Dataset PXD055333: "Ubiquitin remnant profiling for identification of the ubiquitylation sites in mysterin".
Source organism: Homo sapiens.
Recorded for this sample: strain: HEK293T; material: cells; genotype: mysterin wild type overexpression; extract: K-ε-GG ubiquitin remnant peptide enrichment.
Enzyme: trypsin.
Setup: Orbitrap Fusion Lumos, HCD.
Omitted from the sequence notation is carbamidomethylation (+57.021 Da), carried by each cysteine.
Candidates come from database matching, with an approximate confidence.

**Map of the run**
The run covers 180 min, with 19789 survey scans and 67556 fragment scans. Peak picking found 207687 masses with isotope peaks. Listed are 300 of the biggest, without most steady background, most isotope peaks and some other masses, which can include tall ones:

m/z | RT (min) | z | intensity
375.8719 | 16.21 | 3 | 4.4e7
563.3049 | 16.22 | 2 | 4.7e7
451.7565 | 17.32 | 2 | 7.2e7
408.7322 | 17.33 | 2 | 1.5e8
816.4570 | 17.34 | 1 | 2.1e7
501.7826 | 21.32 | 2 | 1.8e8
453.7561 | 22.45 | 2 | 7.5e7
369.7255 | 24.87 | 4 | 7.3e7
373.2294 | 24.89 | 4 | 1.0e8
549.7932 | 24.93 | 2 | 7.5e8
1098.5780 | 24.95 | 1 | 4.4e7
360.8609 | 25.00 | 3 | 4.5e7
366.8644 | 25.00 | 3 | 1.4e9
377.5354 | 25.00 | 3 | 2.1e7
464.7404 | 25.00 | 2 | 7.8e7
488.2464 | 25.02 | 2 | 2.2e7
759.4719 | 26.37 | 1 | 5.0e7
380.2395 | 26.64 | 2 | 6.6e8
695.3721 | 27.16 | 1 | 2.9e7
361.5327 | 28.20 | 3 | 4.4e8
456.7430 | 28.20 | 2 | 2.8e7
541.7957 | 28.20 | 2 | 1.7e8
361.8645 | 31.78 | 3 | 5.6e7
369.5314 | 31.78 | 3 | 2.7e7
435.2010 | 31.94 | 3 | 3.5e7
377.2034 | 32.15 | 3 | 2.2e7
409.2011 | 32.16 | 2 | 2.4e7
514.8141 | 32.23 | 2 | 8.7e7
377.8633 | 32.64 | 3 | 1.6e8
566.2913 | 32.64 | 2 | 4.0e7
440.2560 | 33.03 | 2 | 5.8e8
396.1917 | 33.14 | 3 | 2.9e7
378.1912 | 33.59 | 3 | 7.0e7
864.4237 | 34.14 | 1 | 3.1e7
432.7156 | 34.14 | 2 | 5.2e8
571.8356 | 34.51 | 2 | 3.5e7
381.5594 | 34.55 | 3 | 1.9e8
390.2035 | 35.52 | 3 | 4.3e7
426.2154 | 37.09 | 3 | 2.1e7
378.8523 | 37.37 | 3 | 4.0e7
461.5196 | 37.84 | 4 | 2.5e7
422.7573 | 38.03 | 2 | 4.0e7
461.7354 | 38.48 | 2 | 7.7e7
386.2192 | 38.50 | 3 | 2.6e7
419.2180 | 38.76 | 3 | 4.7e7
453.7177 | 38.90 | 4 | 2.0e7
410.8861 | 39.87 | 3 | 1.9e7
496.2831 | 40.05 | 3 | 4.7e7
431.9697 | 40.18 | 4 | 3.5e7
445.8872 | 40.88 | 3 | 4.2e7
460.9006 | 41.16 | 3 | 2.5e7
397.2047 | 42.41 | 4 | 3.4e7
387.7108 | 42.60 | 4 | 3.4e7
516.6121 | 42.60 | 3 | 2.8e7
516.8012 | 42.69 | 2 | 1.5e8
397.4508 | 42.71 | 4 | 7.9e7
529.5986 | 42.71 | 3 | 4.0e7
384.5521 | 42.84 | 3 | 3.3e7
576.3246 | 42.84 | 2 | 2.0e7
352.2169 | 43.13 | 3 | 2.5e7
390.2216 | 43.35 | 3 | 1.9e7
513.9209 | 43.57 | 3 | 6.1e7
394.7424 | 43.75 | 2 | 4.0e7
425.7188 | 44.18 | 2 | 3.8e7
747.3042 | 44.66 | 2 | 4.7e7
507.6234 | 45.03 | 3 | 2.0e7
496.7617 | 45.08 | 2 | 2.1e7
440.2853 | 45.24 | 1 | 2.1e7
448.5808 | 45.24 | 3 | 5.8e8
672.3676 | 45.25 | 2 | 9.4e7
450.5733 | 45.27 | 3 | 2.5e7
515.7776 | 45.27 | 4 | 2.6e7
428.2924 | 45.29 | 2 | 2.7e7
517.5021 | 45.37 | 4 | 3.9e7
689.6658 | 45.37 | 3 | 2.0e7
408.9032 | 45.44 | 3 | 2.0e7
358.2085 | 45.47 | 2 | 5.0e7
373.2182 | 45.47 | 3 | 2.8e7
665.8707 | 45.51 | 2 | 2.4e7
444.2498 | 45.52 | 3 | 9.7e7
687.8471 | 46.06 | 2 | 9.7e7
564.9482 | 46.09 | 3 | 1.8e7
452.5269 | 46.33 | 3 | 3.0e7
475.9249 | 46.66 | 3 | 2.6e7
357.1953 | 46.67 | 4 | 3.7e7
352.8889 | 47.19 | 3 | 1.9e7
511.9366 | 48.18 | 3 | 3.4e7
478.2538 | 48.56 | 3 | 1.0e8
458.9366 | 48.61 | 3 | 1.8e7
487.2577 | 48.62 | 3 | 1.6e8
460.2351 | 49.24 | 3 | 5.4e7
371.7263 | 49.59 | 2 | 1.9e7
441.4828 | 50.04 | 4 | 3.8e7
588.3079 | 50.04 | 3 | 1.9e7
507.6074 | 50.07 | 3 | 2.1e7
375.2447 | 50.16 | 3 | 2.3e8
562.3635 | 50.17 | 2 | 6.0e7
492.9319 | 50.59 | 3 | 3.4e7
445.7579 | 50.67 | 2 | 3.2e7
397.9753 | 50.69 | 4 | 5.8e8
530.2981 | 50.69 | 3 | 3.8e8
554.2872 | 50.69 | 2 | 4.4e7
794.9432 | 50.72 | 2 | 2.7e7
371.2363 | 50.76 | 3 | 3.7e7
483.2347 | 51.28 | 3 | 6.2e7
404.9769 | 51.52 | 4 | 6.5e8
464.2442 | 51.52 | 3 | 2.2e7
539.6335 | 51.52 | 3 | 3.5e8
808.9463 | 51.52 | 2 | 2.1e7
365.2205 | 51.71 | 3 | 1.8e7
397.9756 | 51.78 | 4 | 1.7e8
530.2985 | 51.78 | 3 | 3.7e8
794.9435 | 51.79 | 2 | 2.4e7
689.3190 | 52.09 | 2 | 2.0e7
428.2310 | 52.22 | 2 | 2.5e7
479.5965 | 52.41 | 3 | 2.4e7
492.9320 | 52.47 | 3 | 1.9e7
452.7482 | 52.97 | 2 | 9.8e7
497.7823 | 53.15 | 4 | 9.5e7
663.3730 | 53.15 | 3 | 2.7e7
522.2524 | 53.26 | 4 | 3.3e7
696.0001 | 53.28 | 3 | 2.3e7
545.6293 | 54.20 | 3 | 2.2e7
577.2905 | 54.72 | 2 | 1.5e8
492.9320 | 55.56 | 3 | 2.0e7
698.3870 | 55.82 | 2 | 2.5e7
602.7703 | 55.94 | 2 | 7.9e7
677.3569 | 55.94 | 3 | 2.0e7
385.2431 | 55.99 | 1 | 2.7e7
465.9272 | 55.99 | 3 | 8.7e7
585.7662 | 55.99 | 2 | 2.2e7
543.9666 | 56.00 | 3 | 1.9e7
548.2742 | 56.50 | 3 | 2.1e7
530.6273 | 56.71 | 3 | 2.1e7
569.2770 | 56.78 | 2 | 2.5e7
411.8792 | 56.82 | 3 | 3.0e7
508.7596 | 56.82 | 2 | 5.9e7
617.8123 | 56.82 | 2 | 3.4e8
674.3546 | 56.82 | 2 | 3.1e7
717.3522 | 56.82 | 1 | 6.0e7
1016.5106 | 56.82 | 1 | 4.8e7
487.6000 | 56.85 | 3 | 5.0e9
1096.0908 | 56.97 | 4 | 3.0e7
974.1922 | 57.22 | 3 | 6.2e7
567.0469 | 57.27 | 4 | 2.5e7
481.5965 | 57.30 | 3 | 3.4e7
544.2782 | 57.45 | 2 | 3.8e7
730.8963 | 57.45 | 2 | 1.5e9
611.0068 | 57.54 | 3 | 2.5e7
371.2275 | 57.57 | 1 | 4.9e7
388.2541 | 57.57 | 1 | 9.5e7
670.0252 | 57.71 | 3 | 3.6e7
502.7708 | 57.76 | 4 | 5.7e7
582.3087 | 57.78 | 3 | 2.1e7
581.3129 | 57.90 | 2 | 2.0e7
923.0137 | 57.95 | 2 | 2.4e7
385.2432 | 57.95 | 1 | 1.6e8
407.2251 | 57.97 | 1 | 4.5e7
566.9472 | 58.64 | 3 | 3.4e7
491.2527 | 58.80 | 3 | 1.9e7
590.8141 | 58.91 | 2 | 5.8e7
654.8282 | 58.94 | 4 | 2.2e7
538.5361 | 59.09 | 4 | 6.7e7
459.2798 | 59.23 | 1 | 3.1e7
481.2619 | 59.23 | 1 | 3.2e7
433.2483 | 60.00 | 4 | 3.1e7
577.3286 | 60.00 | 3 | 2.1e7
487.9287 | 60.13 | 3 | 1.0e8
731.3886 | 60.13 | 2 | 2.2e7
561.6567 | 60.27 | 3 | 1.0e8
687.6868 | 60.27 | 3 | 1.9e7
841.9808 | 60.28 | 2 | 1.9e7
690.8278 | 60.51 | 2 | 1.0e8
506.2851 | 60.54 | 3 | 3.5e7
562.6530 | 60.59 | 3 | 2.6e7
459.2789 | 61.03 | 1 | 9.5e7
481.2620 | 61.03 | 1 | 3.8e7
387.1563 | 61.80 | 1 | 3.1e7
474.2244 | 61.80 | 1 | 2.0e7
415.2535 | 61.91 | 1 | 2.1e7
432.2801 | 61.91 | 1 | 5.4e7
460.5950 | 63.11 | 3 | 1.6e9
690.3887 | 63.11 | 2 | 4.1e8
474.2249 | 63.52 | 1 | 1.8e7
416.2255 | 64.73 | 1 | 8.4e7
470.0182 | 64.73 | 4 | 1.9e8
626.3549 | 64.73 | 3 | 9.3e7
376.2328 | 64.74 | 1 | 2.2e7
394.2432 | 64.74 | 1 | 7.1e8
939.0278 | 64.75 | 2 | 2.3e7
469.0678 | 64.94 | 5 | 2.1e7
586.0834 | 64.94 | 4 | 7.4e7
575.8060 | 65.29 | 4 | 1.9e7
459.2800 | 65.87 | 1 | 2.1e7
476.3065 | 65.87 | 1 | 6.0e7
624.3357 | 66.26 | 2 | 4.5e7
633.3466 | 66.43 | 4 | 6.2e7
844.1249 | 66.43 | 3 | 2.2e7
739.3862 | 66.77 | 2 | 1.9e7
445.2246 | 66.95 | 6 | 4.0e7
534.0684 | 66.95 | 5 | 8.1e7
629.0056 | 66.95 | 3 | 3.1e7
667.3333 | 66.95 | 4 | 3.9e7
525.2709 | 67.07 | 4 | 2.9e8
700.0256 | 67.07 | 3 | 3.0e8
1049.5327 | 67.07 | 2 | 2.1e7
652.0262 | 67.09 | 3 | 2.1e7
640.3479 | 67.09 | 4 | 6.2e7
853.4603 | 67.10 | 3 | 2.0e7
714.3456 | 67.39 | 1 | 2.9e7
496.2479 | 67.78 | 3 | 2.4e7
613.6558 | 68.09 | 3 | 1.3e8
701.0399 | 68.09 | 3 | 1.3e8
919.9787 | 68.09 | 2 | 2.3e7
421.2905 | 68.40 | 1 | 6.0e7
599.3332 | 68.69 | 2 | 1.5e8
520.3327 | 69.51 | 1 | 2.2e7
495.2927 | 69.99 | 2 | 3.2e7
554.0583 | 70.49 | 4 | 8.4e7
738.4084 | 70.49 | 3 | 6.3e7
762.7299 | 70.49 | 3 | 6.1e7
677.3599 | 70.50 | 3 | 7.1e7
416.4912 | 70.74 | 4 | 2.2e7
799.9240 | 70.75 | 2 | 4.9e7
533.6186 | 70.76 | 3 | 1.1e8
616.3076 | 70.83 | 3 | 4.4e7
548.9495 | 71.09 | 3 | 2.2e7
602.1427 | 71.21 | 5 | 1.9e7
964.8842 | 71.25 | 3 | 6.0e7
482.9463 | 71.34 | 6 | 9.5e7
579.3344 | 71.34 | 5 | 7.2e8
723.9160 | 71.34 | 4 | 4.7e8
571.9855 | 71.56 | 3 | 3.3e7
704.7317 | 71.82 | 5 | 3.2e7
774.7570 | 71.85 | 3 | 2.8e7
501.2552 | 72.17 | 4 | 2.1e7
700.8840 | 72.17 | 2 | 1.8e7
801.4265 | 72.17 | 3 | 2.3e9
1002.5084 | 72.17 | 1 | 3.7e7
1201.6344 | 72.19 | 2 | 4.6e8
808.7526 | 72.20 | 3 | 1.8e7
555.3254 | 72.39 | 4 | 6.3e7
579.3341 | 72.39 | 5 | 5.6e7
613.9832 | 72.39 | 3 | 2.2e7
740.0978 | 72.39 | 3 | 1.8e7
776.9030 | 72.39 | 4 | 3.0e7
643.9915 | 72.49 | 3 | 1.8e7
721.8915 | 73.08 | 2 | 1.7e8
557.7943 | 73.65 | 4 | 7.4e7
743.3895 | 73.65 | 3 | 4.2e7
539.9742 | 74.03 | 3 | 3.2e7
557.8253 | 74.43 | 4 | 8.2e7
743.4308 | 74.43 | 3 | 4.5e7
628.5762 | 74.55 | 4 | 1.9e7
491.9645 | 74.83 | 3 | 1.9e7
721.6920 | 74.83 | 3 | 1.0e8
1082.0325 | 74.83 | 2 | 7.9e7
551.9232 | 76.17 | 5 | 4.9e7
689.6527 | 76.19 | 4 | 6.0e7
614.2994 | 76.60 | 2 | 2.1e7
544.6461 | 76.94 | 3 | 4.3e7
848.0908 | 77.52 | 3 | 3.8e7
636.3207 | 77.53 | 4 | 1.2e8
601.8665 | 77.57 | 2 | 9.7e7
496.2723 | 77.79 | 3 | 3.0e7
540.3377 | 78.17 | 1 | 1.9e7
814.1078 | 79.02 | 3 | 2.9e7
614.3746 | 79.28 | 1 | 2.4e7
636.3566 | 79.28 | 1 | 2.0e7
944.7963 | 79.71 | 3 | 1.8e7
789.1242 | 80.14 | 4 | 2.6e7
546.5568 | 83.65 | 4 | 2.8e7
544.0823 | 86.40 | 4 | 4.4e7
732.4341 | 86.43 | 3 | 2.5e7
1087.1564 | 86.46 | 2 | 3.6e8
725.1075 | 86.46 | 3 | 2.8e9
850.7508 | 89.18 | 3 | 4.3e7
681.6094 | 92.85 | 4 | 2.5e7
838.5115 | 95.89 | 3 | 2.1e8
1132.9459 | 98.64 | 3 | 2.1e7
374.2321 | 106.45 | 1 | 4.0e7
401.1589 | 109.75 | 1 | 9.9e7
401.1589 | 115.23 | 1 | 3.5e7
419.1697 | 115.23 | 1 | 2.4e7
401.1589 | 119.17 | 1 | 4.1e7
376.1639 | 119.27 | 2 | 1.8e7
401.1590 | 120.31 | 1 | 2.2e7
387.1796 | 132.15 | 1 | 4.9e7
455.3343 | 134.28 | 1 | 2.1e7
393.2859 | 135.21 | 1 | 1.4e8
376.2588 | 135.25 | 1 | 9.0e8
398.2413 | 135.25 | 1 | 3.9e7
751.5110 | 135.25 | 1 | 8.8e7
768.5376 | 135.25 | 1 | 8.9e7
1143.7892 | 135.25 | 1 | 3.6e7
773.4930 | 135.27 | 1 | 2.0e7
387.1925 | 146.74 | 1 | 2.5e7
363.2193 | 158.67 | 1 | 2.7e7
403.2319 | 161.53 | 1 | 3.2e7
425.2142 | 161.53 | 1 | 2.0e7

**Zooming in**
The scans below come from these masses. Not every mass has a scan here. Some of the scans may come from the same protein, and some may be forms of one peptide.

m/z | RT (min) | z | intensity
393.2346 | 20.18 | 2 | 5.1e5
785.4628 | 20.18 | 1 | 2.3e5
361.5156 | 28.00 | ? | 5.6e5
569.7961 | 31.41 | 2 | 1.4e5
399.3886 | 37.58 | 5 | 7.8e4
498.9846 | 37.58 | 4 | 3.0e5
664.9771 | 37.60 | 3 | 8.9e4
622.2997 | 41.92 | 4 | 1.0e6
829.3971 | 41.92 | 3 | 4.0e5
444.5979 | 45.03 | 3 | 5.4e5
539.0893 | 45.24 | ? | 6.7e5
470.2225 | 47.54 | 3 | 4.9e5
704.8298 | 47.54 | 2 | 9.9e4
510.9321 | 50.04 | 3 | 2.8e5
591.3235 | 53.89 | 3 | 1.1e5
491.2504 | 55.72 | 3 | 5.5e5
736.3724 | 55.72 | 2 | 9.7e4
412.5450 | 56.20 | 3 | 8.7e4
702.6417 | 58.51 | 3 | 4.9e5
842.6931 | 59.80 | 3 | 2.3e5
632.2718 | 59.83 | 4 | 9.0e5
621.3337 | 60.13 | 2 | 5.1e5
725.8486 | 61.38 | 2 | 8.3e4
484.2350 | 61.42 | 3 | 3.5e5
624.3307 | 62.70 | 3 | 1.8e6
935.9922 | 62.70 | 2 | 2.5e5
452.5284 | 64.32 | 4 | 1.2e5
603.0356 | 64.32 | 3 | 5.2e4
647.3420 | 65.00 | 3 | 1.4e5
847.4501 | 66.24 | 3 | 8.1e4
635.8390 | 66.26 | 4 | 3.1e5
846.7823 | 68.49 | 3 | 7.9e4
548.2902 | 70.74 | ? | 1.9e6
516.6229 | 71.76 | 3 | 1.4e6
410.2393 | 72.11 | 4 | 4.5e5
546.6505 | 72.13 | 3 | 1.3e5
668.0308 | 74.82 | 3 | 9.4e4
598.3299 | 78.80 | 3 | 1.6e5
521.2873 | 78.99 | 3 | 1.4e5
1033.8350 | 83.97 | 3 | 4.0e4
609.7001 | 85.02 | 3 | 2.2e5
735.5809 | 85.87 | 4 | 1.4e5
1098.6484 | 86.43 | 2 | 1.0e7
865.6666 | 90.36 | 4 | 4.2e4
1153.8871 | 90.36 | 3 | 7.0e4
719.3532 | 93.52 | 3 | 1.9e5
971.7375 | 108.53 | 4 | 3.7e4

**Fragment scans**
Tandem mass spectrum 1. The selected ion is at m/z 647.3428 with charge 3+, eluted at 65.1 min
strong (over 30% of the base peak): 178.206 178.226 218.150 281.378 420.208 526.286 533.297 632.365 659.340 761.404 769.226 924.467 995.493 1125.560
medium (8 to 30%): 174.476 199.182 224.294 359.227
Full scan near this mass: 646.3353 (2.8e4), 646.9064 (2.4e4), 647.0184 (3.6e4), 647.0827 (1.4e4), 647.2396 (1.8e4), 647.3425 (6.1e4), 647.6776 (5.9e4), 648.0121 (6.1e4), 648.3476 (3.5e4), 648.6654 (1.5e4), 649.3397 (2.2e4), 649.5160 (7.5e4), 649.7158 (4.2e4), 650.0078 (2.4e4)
Possible sequences:
1. K[+114.0429]FKQVAEAYEVLSDAK - 70%
2. KFK[+114.0429]QVAEAYEVLSDAK - 20%
These differ only in where the modification sits.
Labelled peaks, assuming the first:
218.150 → y2
420.208 → y4
533.297 → y5
632.365 → y6
761.404 → y7
924.467 → y8

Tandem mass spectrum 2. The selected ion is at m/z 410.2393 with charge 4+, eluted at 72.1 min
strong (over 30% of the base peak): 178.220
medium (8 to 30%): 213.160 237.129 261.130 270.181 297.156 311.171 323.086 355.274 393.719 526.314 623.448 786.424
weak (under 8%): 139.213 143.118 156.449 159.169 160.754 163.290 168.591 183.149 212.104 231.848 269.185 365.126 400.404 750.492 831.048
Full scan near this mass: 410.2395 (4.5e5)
Possible sequences:
1. VLGLLGALDPYK[+114.0429]HK - 85%
2. VLGLLGALDPYKHK[+114.0429] - 5%
These differ only in where the modification sits.
Labelled peaks, assuming the first:
526.314 → y3
786.424 → y5
393.719 → y5(2+)
213.160 → b2
270.181 → b3

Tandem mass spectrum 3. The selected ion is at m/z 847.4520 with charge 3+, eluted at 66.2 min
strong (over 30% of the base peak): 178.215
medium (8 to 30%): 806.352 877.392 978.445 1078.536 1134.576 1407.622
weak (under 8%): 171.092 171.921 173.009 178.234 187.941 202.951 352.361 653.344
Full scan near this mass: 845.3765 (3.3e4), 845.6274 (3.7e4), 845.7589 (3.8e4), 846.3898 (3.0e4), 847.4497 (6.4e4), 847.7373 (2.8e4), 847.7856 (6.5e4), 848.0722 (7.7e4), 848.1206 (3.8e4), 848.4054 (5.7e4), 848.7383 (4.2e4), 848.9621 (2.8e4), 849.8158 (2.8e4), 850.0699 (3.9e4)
Possible sequences:
1. IK[+114.0429]ERPALNAQGGIYVINPEMGR - 60%
Labelled peaks:
1078.536 → y9
653.344 → y12(2+)

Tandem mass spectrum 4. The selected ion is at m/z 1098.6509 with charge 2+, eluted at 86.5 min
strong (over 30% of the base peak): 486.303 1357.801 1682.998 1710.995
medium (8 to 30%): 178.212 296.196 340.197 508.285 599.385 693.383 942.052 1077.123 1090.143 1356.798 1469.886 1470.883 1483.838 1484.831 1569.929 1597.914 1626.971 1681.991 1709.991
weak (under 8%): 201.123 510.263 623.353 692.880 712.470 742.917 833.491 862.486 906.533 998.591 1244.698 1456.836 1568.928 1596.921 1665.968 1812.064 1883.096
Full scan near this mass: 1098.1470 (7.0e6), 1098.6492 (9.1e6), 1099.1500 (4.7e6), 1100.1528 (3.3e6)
Possible sequences: unassigned

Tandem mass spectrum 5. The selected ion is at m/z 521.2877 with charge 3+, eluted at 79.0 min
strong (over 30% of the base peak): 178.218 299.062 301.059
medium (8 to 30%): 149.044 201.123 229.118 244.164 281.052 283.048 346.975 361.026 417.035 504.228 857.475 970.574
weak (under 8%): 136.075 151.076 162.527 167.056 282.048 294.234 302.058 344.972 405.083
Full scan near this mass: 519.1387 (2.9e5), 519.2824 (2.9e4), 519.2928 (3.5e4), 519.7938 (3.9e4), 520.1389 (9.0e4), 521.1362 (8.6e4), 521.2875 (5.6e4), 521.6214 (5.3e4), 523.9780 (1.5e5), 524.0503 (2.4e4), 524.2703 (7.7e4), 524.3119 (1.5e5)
Possible sequences:
1. LDLSYIK[+114.0429]EELPK - 85%
Labelled peaks:
244.164 → y2
857.475 → y6
970.574 → y7
229.118 → b2
201.123 → a2
136.075 → Imm-Y

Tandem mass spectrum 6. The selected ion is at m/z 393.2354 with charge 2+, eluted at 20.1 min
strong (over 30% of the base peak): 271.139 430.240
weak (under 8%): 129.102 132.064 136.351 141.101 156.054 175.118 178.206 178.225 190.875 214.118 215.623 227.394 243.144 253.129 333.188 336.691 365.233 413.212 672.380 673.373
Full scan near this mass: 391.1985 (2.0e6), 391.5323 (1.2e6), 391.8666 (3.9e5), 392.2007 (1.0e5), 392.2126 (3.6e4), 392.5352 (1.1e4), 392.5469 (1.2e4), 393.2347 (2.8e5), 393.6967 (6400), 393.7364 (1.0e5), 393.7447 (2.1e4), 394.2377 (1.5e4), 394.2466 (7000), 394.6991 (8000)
Possible sequences:
1. GKGLPTGR - 95%
Labelled peaks:
175.118 → y1
333.188 → y3
430.240 → y4
215.623 → y4(2+)
243.144 → b3
413.212 → y4-NH3

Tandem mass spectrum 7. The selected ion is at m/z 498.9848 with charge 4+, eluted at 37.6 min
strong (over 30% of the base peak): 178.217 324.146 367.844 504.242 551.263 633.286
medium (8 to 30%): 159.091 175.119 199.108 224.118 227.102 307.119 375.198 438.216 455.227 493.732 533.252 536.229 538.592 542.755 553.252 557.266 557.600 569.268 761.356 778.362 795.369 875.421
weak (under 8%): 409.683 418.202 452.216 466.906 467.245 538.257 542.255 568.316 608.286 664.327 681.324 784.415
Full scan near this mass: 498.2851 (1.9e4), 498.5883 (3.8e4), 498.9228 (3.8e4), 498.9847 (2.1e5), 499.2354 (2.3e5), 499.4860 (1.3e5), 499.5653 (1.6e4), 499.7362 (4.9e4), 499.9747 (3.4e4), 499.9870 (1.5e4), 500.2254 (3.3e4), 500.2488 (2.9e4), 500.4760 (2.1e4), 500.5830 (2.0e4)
Possible sequences:
1. WHPDK[+114.0429]NPENKEEAER - 95%
Labelled peaks:
175.119 → y1
375.198 → y3
504.242 → y4
633.286 → y5
875.421 → y7
438.216 → y7(2+)
551.263 → y9(2+)
367.844 → y9(3+)
608.286 → y10(2+)
557.266 → y13(3+)
418.202 → y13(4+)
324.146 → b2
536.229 → b4
778.362 → b5
493.732 → y8-H2O(2+)
542.255 → y9-H2O(2+)
542.755 → y9-NH3(2+)
199.108 → internal-PE-CO
227.102 → internal-PE
455.227 → internal-PDK[+114.0429]
569.268 → internal-PDK[+114.0429]N
795.369 → internal-PDK[+114.0429]NPE
159.091 → Imm-W
557.600 → y13(3+) isotope

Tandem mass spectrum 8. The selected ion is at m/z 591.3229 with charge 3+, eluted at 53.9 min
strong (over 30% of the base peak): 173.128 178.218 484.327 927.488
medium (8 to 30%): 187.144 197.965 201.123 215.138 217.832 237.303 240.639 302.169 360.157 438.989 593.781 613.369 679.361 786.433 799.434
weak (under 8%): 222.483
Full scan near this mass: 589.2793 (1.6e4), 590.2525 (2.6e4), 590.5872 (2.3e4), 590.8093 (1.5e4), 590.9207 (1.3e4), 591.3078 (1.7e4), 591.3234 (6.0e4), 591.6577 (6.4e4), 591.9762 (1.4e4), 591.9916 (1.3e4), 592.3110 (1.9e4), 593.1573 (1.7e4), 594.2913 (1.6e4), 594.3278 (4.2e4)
Possible sequences:
1. TVTLSTK[+114.0429]QGEEPLVR - 99%
Labelled peaks:
484.327 → y4
613.369 → y5
799.434 → y7
927.488 → y8
679.361 → y11(2+)
786.433 → y13(2+)
201.123 → b2
302.169 → b3
173.128 → a2
187.144 → internal-TL-CO
215.138 → internal-TL

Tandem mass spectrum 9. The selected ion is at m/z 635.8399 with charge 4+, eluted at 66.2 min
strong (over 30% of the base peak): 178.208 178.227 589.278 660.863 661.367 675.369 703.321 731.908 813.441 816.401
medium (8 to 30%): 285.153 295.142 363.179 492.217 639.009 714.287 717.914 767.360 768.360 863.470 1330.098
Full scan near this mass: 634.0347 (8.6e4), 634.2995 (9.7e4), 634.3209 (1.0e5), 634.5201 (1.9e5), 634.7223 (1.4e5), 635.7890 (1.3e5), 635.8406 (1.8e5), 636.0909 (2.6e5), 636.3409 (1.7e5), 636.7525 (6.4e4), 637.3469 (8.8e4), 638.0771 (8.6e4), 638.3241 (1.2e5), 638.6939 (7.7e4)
Possible sequences:
1. IK[+114.0429]ERPALNAQGGIYVINPEMGR - 90%
Labelled peaks:
363.179 → y3
492.217 → y4
589.278 → y5
295.142 → y5(2+)
703.321 → y6
816.401 → y7
675.369 → b12(2+)
731.908 → b13(2+)
813.441 → b14(2+)

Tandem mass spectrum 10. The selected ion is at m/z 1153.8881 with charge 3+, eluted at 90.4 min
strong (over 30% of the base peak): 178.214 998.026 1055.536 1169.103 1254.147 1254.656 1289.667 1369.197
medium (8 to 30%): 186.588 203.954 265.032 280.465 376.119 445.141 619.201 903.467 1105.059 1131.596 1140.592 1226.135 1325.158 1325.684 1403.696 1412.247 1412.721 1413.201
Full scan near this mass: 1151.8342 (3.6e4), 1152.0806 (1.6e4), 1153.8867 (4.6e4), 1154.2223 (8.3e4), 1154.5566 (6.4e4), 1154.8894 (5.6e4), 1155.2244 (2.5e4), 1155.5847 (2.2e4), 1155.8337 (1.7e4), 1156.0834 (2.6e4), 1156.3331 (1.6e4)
Possible sequences:
1. [+42.0106]-MDSSSSSSAAGLGAVDPQLQHFIEVETQK[+114.0429]QR - 90%
Labelled peaks:
903.467 → y6
1131.596 → y8
998.026 → y15(2+)
1055.536 → y16(2+)
1105.059 → y17(2+)
1140.592 → y18(2+)
1169.103 → y19(2+)
1254.147 → y21(2+)
1289.667 → y22(2+)
1412.247 → y25(2+)
376.119 → b3
1403.696 → y25-NH3(2+)
445.141 → b4-H2O
619.201 → b6-H2O
1254.656 → y21(2+) isotope

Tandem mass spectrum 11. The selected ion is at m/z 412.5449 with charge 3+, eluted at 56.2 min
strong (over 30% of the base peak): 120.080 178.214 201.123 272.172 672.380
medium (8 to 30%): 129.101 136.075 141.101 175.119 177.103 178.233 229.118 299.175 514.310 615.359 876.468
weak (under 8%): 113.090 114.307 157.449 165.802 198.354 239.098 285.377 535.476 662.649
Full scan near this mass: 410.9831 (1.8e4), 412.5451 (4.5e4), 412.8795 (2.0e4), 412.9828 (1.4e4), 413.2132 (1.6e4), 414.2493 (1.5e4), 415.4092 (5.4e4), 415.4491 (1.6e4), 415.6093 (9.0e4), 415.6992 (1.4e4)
Possible sequences:
1. DLMGFGTK[+114.0429]PR - 99%
Labelled peaks:
175.119 → y1
272.172 → y2
514.310 → y3
615.359 → y4
672.380 → y5
876.468 → y7
229.118 → b2
299.175 → y4-H2O(2+)
201.123 → a2
120.080 → Imm-F

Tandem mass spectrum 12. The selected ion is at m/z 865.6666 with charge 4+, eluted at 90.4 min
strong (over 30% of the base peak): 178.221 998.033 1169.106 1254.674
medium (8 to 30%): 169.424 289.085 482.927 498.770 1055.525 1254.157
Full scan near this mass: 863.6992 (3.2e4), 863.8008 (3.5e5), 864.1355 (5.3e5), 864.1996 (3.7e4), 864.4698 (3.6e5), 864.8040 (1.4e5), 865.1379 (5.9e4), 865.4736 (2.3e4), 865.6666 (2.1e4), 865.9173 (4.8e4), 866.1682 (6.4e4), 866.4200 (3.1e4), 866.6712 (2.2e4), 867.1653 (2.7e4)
The same neutral mass as scan 10, at another charge and at about the same time. The peaks in common include scan 10's y15(2+), y16(2+), y19(2+) and y21(2+).
Possible sequences:
1. [+42.0106]-MDSSSSSSAAGLGAVDPQLQHFIEVETQK[+114.0429]QR - 60%
Labelled peaks:
998.033 → y15(2+)
1055.525 → y16(2+)
1169.106 → y19(2+)
1254.157 → y21(2+)
289.085 → b2

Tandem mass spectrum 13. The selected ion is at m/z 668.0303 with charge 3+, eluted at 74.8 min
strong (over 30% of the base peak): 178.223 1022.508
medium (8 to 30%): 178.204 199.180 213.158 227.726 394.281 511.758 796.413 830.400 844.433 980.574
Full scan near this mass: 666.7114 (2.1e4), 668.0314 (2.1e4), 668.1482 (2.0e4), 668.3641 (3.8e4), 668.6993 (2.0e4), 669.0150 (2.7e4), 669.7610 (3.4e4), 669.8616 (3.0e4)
Possible sequences:
1. ILK[+114.0429]VVDPTPEQFQAFR - 60%
Labelled peaks:
796.413 → y6
1022.508 → y8
511.758 → y8(2+)
980.574 → b8
199.180 → a2

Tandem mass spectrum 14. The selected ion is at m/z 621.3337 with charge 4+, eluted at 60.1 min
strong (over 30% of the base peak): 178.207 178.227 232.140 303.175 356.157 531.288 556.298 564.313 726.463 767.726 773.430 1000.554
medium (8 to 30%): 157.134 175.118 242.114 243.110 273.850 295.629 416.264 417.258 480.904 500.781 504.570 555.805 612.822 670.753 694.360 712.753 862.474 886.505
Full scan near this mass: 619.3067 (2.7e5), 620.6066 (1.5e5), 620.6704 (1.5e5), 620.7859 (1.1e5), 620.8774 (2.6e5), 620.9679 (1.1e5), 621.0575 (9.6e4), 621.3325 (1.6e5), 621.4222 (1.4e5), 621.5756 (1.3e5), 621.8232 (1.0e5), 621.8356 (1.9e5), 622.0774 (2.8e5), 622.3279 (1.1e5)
Possible sequences: unassigned

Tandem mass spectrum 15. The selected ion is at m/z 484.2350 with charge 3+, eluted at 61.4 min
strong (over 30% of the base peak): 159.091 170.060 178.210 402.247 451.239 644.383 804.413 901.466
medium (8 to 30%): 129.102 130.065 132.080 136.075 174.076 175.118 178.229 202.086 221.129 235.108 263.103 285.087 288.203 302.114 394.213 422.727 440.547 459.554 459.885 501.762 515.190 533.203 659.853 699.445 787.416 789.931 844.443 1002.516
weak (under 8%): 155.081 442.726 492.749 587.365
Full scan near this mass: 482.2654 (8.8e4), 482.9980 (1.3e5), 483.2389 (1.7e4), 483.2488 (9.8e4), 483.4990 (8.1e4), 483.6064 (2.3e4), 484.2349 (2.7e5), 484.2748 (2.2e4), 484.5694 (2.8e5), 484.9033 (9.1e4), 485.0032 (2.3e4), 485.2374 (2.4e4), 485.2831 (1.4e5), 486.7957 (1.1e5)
Possible sequences:
1. WDFTPCK[+114.0429]NLR - 99%
Labelled peaks:
175.118 → y1
288.203 → y2
402.247 → y3
644.383 → y4
804.413 → y5
901.466 → y6
451.239 → y6(2+)
1002.516 → y7
501.762 → y7(2+)
302.114 → b2
442.726 → y6-NH3(2+)
235.108 → internal-DF-CO
263.103 → internal-DF
159.091 → Imm-W

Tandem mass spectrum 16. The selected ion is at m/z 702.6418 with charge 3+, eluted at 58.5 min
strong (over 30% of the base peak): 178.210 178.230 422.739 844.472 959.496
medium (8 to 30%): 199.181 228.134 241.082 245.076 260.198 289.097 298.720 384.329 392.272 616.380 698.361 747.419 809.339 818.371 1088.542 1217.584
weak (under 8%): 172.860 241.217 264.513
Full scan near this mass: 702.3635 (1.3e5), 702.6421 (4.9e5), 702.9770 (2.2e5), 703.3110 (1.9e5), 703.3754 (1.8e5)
Possible sequences:
1. EDLNCQEEEDPMNK[+114.0429]LK - 98%
Labelled peaks:
260.198 → y2
616.380 → y4
747.419 → y5
844.472 → y6
422.739 → y6(2+)
959.496 → y7
1088.542 → y8
1217.584 → y9
245.076 → b2
809.339 → y12-NH3(2+)
228.134 → internal-LN
289.097 → internal-CQ

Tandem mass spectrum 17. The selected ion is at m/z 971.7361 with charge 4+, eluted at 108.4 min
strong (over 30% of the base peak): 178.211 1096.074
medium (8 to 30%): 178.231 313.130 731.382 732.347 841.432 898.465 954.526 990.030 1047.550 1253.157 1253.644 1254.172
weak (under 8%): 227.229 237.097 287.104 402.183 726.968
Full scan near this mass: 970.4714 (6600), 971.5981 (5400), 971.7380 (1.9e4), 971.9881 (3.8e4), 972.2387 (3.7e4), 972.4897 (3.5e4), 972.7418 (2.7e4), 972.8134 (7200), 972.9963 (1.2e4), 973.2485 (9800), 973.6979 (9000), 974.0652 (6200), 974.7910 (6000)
Possible sequences:
1. GSWACSIFDLK[+114.0429]NSLPDALLPNLLDRTPNEEIDR - 60%
Labelled peaks:
841.432 → y14(2+)
954.526 → y16(2+)
990.030 → y17(2+)
1047.550 → y18(2+)
1096.074 → y19(2+)
1253.157 → y22(2+)
402.183 → b4
313.130 → b3-H2O

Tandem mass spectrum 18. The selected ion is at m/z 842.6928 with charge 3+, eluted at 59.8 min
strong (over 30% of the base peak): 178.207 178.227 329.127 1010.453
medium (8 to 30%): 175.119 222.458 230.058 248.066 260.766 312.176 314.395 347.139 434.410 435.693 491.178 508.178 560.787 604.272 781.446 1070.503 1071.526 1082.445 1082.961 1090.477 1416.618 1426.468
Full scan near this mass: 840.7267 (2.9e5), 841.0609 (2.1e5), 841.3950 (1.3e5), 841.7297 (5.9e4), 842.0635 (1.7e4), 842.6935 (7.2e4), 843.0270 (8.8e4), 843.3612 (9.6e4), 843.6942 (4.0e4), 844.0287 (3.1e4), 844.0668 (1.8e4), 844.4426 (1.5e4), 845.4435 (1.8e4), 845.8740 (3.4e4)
Possible sequences:
1. CSVCPDYDLCSVCEGK[+114.0429]GLHR - 90%
Labelled peaks:
175.119 → y1
312.176 → y2
781.446 → y6
1070.503 → y8
1010.453 → y16(2+)
1090.477 → y17(2+)
248.066 → b2
347.139 → b3
230.058 → b2-H2O
329.127 → b3-H2O
491.178 → internal-PDYD

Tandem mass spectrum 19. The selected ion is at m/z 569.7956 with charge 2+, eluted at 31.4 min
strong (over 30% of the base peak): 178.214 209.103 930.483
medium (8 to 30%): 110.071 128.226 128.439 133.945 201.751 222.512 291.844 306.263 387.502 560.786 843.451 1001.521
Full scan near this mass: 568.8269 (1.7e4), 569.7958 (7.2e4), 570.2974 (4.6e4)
Possible sequences:
1. HASPEDIK[+114.0429]K - 70%
2. HASPEDIKK[+114.0429] - 20%
These differ only in where the modification sits.
Labelled peaks, assuming the first:
843.451 → y6
930.483 → y7
1001.521 → y8
209.103 → b2
560.786 → precursor-H2O(2+)
110.071 → Imm-H

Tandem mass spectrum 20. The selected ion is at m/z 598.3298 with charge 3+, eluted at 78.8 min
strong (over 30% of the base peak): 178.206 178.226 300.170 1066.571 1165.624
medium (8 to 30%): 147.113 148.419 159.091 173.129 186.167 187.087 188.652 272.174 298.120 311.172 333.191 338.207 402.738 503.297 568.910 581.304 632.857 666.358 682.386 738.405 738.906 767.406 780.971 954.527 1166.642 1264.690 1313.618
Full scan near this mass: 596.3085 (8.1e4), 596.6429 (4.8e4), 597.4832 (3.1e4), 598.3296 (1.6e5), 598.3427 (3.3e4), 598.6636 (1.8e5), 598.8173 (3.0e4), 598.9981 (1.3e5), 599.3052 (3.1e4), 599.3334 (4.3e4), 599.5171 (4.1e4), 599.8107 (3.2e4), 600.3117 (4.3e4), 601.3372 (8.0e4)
Possible sequences:
1. LWQTVVGK[+114.0429]TYGLWK - 99%
Labelled peaks:
147.113 → y1
333.191 → y2
503.297 → y4
666.358 → y5
767.406 → y6
1066.571 → y8
1165.624 → y9
1264.690 → y10
632.857 → y10(2+)
300.170 → b2
738.405 → y12-H2O(2+)
738.906 → y12-NH3(2+)
272.174 → a2
159.091 → Imm-W

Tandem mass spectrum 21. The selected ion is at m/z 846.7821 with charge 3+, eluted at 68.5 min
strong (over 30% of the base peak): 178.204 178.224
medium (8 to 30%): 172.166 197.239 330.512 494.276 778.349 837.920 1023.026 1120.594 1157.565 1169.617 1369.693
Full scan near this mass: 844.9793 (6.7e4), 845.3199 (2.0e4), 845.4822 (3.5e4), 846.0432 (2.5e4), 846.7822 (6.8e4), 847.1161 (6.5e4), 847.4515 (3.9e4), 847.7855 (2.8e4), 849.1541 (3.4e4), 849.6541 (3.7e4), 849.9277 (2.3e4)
Possible sequences:
1. VGSHITGGDIYGIVSENSLIK[+114.0429]HK - 55%
Labelled peaks:
1169.617 → y9
1023.026 → y18(2+)
494.276 → b5
1157.565 → b12
1369.693 → b14

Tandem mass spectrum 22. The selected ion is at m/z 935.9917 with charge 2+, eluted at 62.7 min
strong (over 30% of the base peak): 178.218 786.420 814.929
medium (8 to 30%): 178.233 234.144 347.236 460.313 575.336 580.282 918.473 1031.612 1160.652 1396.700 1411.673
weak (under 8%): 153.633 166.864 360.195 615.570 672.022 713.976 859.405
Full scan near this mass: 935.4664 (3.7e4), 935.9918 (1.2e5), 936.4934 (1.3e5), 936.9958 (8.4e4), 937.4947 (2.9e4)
Possible sequences:
1. LEGPGEQETK[+114.0429]LDLISK - 99%
Labelled peaks:
234.144 → y2
460.313 → y4
575.336 → y5
1031.612 → y8
1160.652 → y9
786.420 → y13(2+)
814.929 → y14(2+)
1411.673 → b12

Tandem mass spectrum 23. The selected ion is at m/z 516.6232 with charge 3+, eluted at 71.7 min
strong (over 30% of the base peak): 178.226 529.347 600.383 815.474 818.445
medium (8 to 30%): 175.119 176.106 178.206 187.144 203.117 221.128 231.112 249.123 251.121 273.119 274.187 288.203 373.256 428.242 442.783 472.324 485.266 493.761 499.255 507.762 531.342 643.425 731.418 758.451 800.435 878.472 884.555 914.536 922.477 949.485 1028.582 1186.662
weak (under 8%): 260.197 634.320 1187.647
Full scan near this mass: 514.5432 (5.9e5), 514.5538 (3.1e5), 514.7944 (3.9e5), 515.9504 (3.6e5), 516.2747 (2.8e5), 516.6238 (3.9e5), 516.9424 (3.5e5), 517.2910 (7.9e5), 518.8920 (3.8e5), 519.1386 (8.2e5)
Possible sequences:
1. FTLSANVGDLK[+114.0429]LR - 99%
Labelled peaks:
175.119 → y1
288.203 → y2
643.425 → y4
758.451 → y5
815.474 → y6
914.536 → y7
1028.582 → y8
1186.662 → y10
249.123 → b2
634.320 → b6
231.112 → b2-H2O
221.128 → a2
273.119 → internal-SAN

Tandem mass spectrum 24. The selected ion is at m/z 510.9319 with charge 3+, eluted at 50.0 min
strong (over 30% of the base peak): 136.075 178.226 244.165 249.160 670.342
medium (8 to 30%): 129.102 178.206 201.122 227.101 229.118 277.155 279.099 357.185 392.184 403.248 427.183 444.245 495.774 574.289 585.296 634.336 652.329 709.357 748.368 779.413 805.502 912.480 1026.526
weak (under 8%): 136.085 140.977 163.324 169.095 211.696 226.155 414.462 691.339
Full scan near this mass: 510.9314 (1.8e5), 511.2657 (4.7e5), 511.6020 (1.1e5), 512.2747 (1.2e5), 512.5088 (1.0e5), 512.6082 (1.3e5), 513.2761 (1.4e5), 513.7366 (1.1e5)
Possible sequences:
1. IYDLNK[+114.0429]PEAEPK - 99%
Labelled peaks:
244.165 → y2
444.245 → y4
670.342 → y6
912.480 → y7
1026.526 → y8
709.357 → y11(2+)
277.155 → b2
392.184 → b3
129.102 → y1-H2O
226.155 → y2-H2O
652.329 → y6-H2O
249.160 → a2
201.122 → internal-DL-CO
227.101 → internal-PE
229.118 → internal-DL
279.099 → internal-YD
427.183 → internal-PEAE
585.296 → internal-DLNK[+114.0429]
136.075 → Imm-Y

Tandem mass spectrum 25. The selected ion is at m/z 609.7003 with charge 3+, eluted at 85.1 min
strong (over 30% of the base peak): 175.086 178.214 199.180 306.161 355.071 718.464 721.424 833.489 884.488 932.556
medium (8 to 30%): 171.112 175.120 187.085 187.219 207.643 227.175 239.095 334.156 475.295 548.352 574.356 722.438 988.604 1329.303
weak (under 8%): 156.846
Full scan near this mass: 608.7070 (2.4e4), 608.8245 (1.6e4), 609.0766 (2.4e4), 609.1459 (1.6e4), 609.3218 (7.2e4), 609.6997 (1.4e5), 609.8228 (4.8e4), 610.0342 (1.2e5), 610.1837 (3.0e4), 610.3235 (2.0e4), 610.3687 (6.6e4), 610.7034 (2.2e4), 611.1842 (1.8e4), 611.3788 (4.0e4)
Possible sequences:
1. IIK[+114.0429]QQGLVDGLFLLR - 90%
Labelled peaks:
175.120 → y1
548.352 → y4
718.464 → y6
833.489 → y7
932.556 → y8
227.175 → b2
199.180 → a2

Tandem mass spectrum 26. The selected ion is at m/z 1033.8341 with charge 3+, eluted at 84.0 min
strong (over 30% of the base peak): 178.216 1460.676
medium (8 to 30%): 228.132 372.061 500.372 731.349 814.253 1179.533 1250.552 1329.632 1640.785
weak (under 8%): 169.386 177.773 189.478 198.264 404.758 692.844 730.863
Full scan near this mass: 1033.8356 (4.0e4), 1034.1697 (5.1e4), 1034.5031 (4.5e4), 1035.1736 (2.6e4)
Possible sequences:
1. LNNTPDSDWLQLK[+114.0429]PLAGTDDSVVSEDR - 60%
Labelled peaks:
1179.533 → y11
1250.552 → y12
1460.676 → y14
228.132 → b2

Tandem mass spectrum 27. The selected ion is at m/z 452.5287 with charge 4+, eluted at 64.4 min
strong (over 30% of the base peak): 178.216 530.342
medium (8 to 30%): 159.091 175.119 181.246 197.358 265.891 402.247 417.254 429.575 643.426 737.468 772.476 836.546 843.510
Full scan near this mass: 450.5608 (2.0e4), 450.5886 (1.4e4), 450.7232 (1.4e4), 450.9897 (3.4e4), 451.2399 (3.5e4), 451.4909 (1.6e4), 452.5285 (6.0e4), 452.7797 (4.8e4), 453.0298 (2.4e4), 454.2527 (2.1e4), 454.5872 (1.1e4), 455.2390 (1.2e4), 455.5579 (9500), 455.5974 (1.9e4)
Possible sequences:
1. LAVRPLSVQAEILK[+114.0429]R - 99%
Labelled peaks:
175.119 → y1
417.254 → y2
530.342 → y3
643.426 → y4
772.476 → y5
843.510 → y6
737.468 → b7
836.546 → b8

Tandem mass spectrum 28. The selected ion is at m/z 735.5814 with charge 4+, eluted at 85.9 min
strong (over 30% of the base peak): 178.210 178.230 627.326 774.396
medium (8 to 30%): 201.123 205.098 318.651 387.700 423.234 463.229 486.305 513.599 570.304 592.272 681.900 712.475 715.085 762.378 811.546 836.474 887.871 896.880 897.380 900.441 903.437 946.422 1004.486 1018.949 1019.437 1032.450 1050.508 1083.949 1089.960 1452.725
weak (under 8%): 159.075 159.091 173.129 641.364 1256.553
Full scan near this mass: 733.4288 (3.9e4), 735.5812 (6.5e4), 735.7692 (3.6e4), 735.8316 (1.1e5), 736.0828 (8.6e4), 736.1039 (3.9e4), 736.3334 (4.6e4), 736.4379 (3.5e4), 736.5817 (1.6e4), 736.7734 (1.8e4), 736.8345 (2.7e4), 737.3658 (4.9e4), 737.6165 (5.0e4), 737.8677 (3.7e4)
Possible sequences:
1. YGK[+114.0429]EGLN[+0.9840]GGGGGGSHFDSPFEFGFTFR - 90%
Labelled peaks:
423.234 → y3
570.304 → y4
627.326 → y5
774.396 → y6
387.700 → y6(2+)
903.437 → y7
1050.508 → y8
946.422 → y17(2+)
463.229 → b3
592.272 → b4
762.378 → b6
896.880 → b18(2+)
1018.949 → b20(2+)
887.871 → b18-H2O(2+)
205.098 → internal-FG
897.380 → b18(2+) isotope

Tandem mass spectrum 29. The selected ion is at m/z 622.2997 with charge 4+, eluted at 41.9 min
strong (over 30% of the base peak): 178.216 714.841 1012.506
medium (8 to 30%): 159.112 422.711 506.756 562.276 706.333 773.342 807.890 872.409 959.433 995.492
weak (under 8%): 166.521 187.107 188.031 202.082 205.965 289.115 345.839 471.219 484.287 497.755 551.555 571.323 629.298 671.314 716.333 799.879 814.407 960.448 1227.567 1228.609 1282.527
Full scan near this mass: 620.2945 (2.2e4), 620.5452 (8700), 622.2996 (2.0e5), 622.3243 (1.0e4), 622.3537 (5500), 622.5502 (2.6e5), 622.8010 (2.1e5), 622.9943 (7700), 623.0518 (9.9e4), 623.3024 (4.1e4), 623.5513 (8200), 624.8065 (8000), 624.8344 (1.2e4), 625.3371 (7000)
Possible sequences:
1. AGK[+114.0429]EESGVSVSNSQPTNESHSIK - 99%
Labelled peaks:
484.287 → y4
571.323 → y5
814.407 → y7
1012.506 → y9
506.756 → y9(2+)
671.314 → y12(2+)
714.841 → y13(2+)
807.890 → y15(2+)
629.298 → b5
773.342 → b7
872.409 → b8
959.433 → b9
995.492 → y9-NH3
497.755 → y9-H2O(2+)
562.276 → y10-NH3(2+)
706.333 → y13-NH3(2+)
471.219 → b9-H2O(2+)
159.112 → internal-VS-CO
187.107 → internal-VS
202.082 → internal-SN
289.115 → internal-SNS

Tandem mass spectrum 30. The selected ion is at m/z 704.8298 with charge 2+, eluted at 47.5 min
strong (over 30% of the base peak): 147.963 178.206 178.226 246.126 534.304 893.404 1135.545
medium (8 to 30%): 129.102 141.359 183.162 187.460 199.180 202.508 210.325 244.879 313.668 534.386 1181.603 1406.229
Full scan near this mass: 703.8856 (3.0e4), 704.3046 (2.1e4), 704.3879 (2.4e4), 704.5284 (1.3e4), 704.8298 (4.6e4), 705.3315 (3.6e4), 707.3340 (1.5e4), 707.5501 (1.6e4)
Possible sequences:
1. CLK[+114.0429]DEDPYVR - 90%
Labelled peaks:
534.304 → y4
893.404 → y7
1135.545 → y8
246.126 → a2

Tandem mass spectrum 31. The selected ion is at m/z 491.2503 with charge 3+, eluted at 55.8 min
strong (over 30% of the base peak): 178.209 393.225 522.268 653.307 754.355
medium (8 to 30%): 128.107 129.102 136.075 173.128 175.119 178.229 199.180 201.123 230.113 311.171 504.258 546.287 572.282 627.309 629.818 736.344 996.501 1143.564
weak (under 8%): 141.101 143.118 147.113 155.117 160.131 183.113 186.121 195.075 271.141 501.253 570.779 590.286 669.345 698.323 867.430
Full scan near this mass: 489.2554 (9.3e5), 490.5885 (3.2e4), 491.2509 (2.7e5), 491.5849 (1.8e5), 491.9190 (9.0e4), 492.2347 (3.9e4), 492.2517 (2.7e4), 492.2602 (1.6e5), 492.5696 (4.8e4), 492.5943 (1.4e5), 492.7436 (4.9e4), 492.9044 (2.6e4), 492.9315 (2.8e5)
Possible sequences:
1. VTQFK[+114.0429]TMEFAR - 99%
Labelled peaks:
175.119 → y1
393.225 → y3
522.268 → y4
653.307 → y5
754.355 → y6
996.501 → y7
1143.564 → y8
572.282 → y8(2+)
201.123 → b2
504.258 → y4-H2O
736.344 → y6-H2O
627.309 → y9-H2O(2+)
183.113 → b2-H2O
311.171 → b3-H2O
173.128 → a2
230.113 → internal-TQ

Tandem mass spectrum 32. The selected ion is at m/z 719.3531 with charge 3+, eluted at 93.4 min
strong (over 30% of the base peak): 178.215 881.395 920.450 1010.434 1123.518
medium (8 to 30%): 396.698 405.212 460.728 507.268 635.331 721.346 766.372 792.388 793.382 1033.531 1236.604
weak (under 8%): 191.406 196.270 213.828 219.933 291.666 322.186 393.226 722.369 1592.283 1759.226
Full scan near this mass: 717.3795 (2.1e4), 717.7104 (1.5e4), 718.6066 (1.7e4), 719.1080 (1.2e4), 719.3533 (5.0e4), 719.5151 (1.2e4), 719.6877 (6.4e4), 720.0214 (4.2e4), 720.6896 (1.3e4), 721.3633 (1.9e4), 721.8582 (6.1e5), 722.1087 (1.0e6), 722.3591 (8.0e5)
Possible sequences:
1. IK[+114.0429]SDYAQLLEDMQNAFR - 99%
Labelled peaks:
322.186 → y2
393.226 → y3
507.268 → y4
635.331 → y5
766.372 → y6
881.395 → y7
1010.434 → y8
1123.518 → y9
1236.604 → y10
721.346 → b5
792.388 → b6
396.698 → b6(2+)
920.450 → b7
460.728 → b7(2+)
1033.531 → b8

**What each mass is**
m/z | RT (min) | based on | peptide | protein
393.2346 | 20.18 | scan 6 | GKGLPTGR | PTPN13
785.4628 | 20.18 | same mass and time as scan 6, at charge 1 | GKGLPTGR | PTPN13
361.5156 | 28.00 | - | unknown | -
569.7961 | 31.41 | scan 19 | HASPEDIK[+114.0429]K (site uncertain) | DNAJB6
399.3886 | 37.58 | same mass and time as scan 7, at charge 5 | WHPDK[+114.0429]NPENKEEAER | DNAJB6 (or a close relative)
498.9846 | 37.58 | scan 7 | WHPDK[+114.0429]NPENKEEAER | DNAJB6 (or a close relative)
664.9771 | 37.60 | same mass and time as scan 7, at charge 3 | WHPDK[+114.0429]NPENKEEAER | DNAJB6 (or a close relative)
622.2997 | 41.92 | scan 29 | AGK[+114.0429]EESGVSVSNSQPTNESHSIK | SLC29A1
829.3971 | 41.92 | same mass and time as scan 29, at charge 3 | AGK[+114.0429]EESGVSVSNSQPTNESHSIK | SLC29A1
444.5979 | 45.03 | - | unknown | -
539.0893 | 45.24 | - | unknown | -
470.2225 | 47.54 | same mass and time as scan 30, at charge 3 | CLK[+114.0429]DEDPYVR | AP1B1 (or a close relative)
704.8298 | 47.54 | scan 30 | CLK[+114.0429]DEDPYVR | AP1B1 (or a close relative)
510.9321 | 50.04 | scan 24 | IYDLNK[+114.0429]PEAEPK | STRAP
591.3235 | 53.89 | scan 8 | TVTLSTK[+114.0429]QGEEPLVR | ZC3H11A (or a close relative)
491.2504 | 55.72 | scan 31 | VTQFK[+114.0429]TMEFAR | MFAP3 (or a close relative)
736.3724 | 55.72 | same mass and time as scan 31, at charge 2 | VTQFK[+114.0429]TMEFAR | MFAP3 (or a close relative)
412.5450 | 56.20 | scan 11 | DLMGFGTK[+114.0429]PR | MTOR
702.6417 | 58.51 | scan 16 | EDLNCQEEEDPMNK[+114.0429]LK | EIF3G
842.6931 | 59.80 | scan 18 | CSVCPDYDLCSVCEGK[+114.0429]GLHR | SQSTM1
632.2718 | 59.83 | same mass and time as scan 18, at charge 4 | CSVCPDYDLCSVCEGK[+114.0429]GLHR | SQSTM1
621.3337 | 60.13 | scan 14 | unknown | -
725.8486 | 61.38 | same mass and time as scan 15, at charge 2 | WDFTPCK[+114.0429]NLR | ATP6V1A
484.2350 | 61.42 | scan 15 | WDFTPCK[+114.0429]NLR | ATP6V1A
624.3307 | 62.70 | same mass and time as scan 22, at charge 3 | LEGPGEQETK[+114.0429]LDLISK | SLC29A1
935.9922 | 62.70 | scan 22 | LEGPGEQETK[+114.0429]LDLISK | SLC29A1
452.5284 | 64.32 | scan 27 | LAVRPLSVQAEILK[+114.0429]R | PTPN13
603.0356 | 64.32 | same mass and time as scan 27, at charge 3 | LAVRPLSVQAEILK[+114.0429]R | PTPN13
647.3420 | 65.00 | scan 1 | K[+114.0429]FKQVAEAYEVLSDAK (site uncertain) | DNAJB6
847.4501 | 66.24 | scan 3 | IK[+114.0429]ERPALNAQGGIYVINPEMGR (uncertain) | MFAP3, if the peptide is right
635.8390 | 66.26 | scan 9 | IK[+114.0429]ERPALNAQGGIYVINPEMGR | MFAP3
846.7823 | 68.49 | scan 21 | VGSHITGGDIYGIVSENSLIK[+114.0429]HK (uncertain) | ATP6V1A, if the peptide is right
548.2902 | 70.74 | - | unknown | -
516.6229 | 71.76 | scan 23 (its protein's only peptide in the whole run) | FTLSANVGDLK[+114.0429]LR | VPS16 (rests on one peptide)
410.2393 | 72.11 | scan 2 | VLGLLGALDPYK[+114.0429]HK (site uncertain) | MTOR
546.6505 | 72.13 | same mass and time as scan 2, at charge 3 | VLGLLGALDPYK[+114.0429]HK (site uncertain) | MTOR
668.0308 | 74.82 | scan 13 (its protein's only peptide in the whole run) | ILK[+114.0429]VVDPTPEQFQAFR (uncertain) | RAF1, if the peptide is right (rests on one peptide)
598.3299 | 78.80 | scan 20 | LWQTVVGK[+114.0429]TYGLWK | STRAP
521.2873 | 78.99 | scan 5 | LDLSYIK[+114.0429]EELPK | PTPN13
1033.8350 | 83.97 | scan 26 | LNNTPDSDWLQLK[+114.0429]PLAGTDDSVVSEDR (uncertain) | SLC39A10, if the peptide is right
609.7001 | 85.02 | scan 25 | IIK[+114.0429]QQGLVDGLFLLR | GRB10
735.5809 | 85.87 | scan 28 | YGK[+114.0429]EGLN[+0.9840]GGGGGGSHFDSPFEFGFTFR | DNAJB6
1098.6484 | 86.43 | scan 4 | unknown | -
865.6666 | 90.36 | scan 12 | [+42.0106]-MDSSSSSSAAGLGAVDPQLQHFIEVETQK[+114.0429]QR (uncertain) | TIMM8A, if the peptide is right
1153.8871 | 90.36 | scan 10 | [+42.0106]-MDSSSSSSAAGLGAVDPQLQHFIEVETQK[+114.0429]QR | TIMM8A
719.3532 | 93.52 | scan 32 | IK[+114.0429]SDYAQLLEDMQNAFR | ATP6V1A
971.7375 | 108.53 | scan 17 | GSWACSIFDLK[+114.0429]NSLPDALLPNLLDRTPNEEIDR (uncertain) | DOCK7, if the peptide is right

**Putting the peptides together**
- Scans 1, 7, 19 and 28: 4 peptides of DnaJ homolog subfamily B member 6 (DNAJB6, O75190). These scans cover residues 13-21, 30-60 and 68-94 of its 326 residues. 1 of the peptides could also come from a close relative.
- Scans 2 and 11: 2 peptides of Serine/threonine-protein kinase mTOR (MTOR, P42345). These scans cover residues 302-311 and 887-900 of its 2549 residues.
- Scans 5, 6 and 27: 3 peptides of Tyrosine-protein phosphatase non-receptor type 13 (PTPN13, Q12923). These scans cover residues 206-213, 738-749 and 920-934 of its 2485 residues.
- Scans 9 and 31: 2 peptides of Microfibril-associated glycoprotein 3 (MFAP3, P55082). These scans cover residues 220-230 and 271-292 of its 362 residues. 1 of the peptides could also come from a close relative. Scan 3 may belong here too.
- Scans 15 and 32: 2 peptides of V-type proton ATPase catalytic subunit A (ATP6V1A, P38606). These scans cover residues 133-142 and 597-613 of its 617 residues. Scan 21 may belong here too.
- Scans 20 and 24: 2 peptides of Serine-threonine kinase receptor-associated protein (STRAP, Q9Y3F4). These scans cover residues 126-137 and 291-304 of its 350 residues.
- Scans 22 and 29: 2 peptides of Equilibrative nucleoside transporter 1 (SLC29A1, Q99808). These scans cover residues 240-255 and 261-283 of its 456 residues.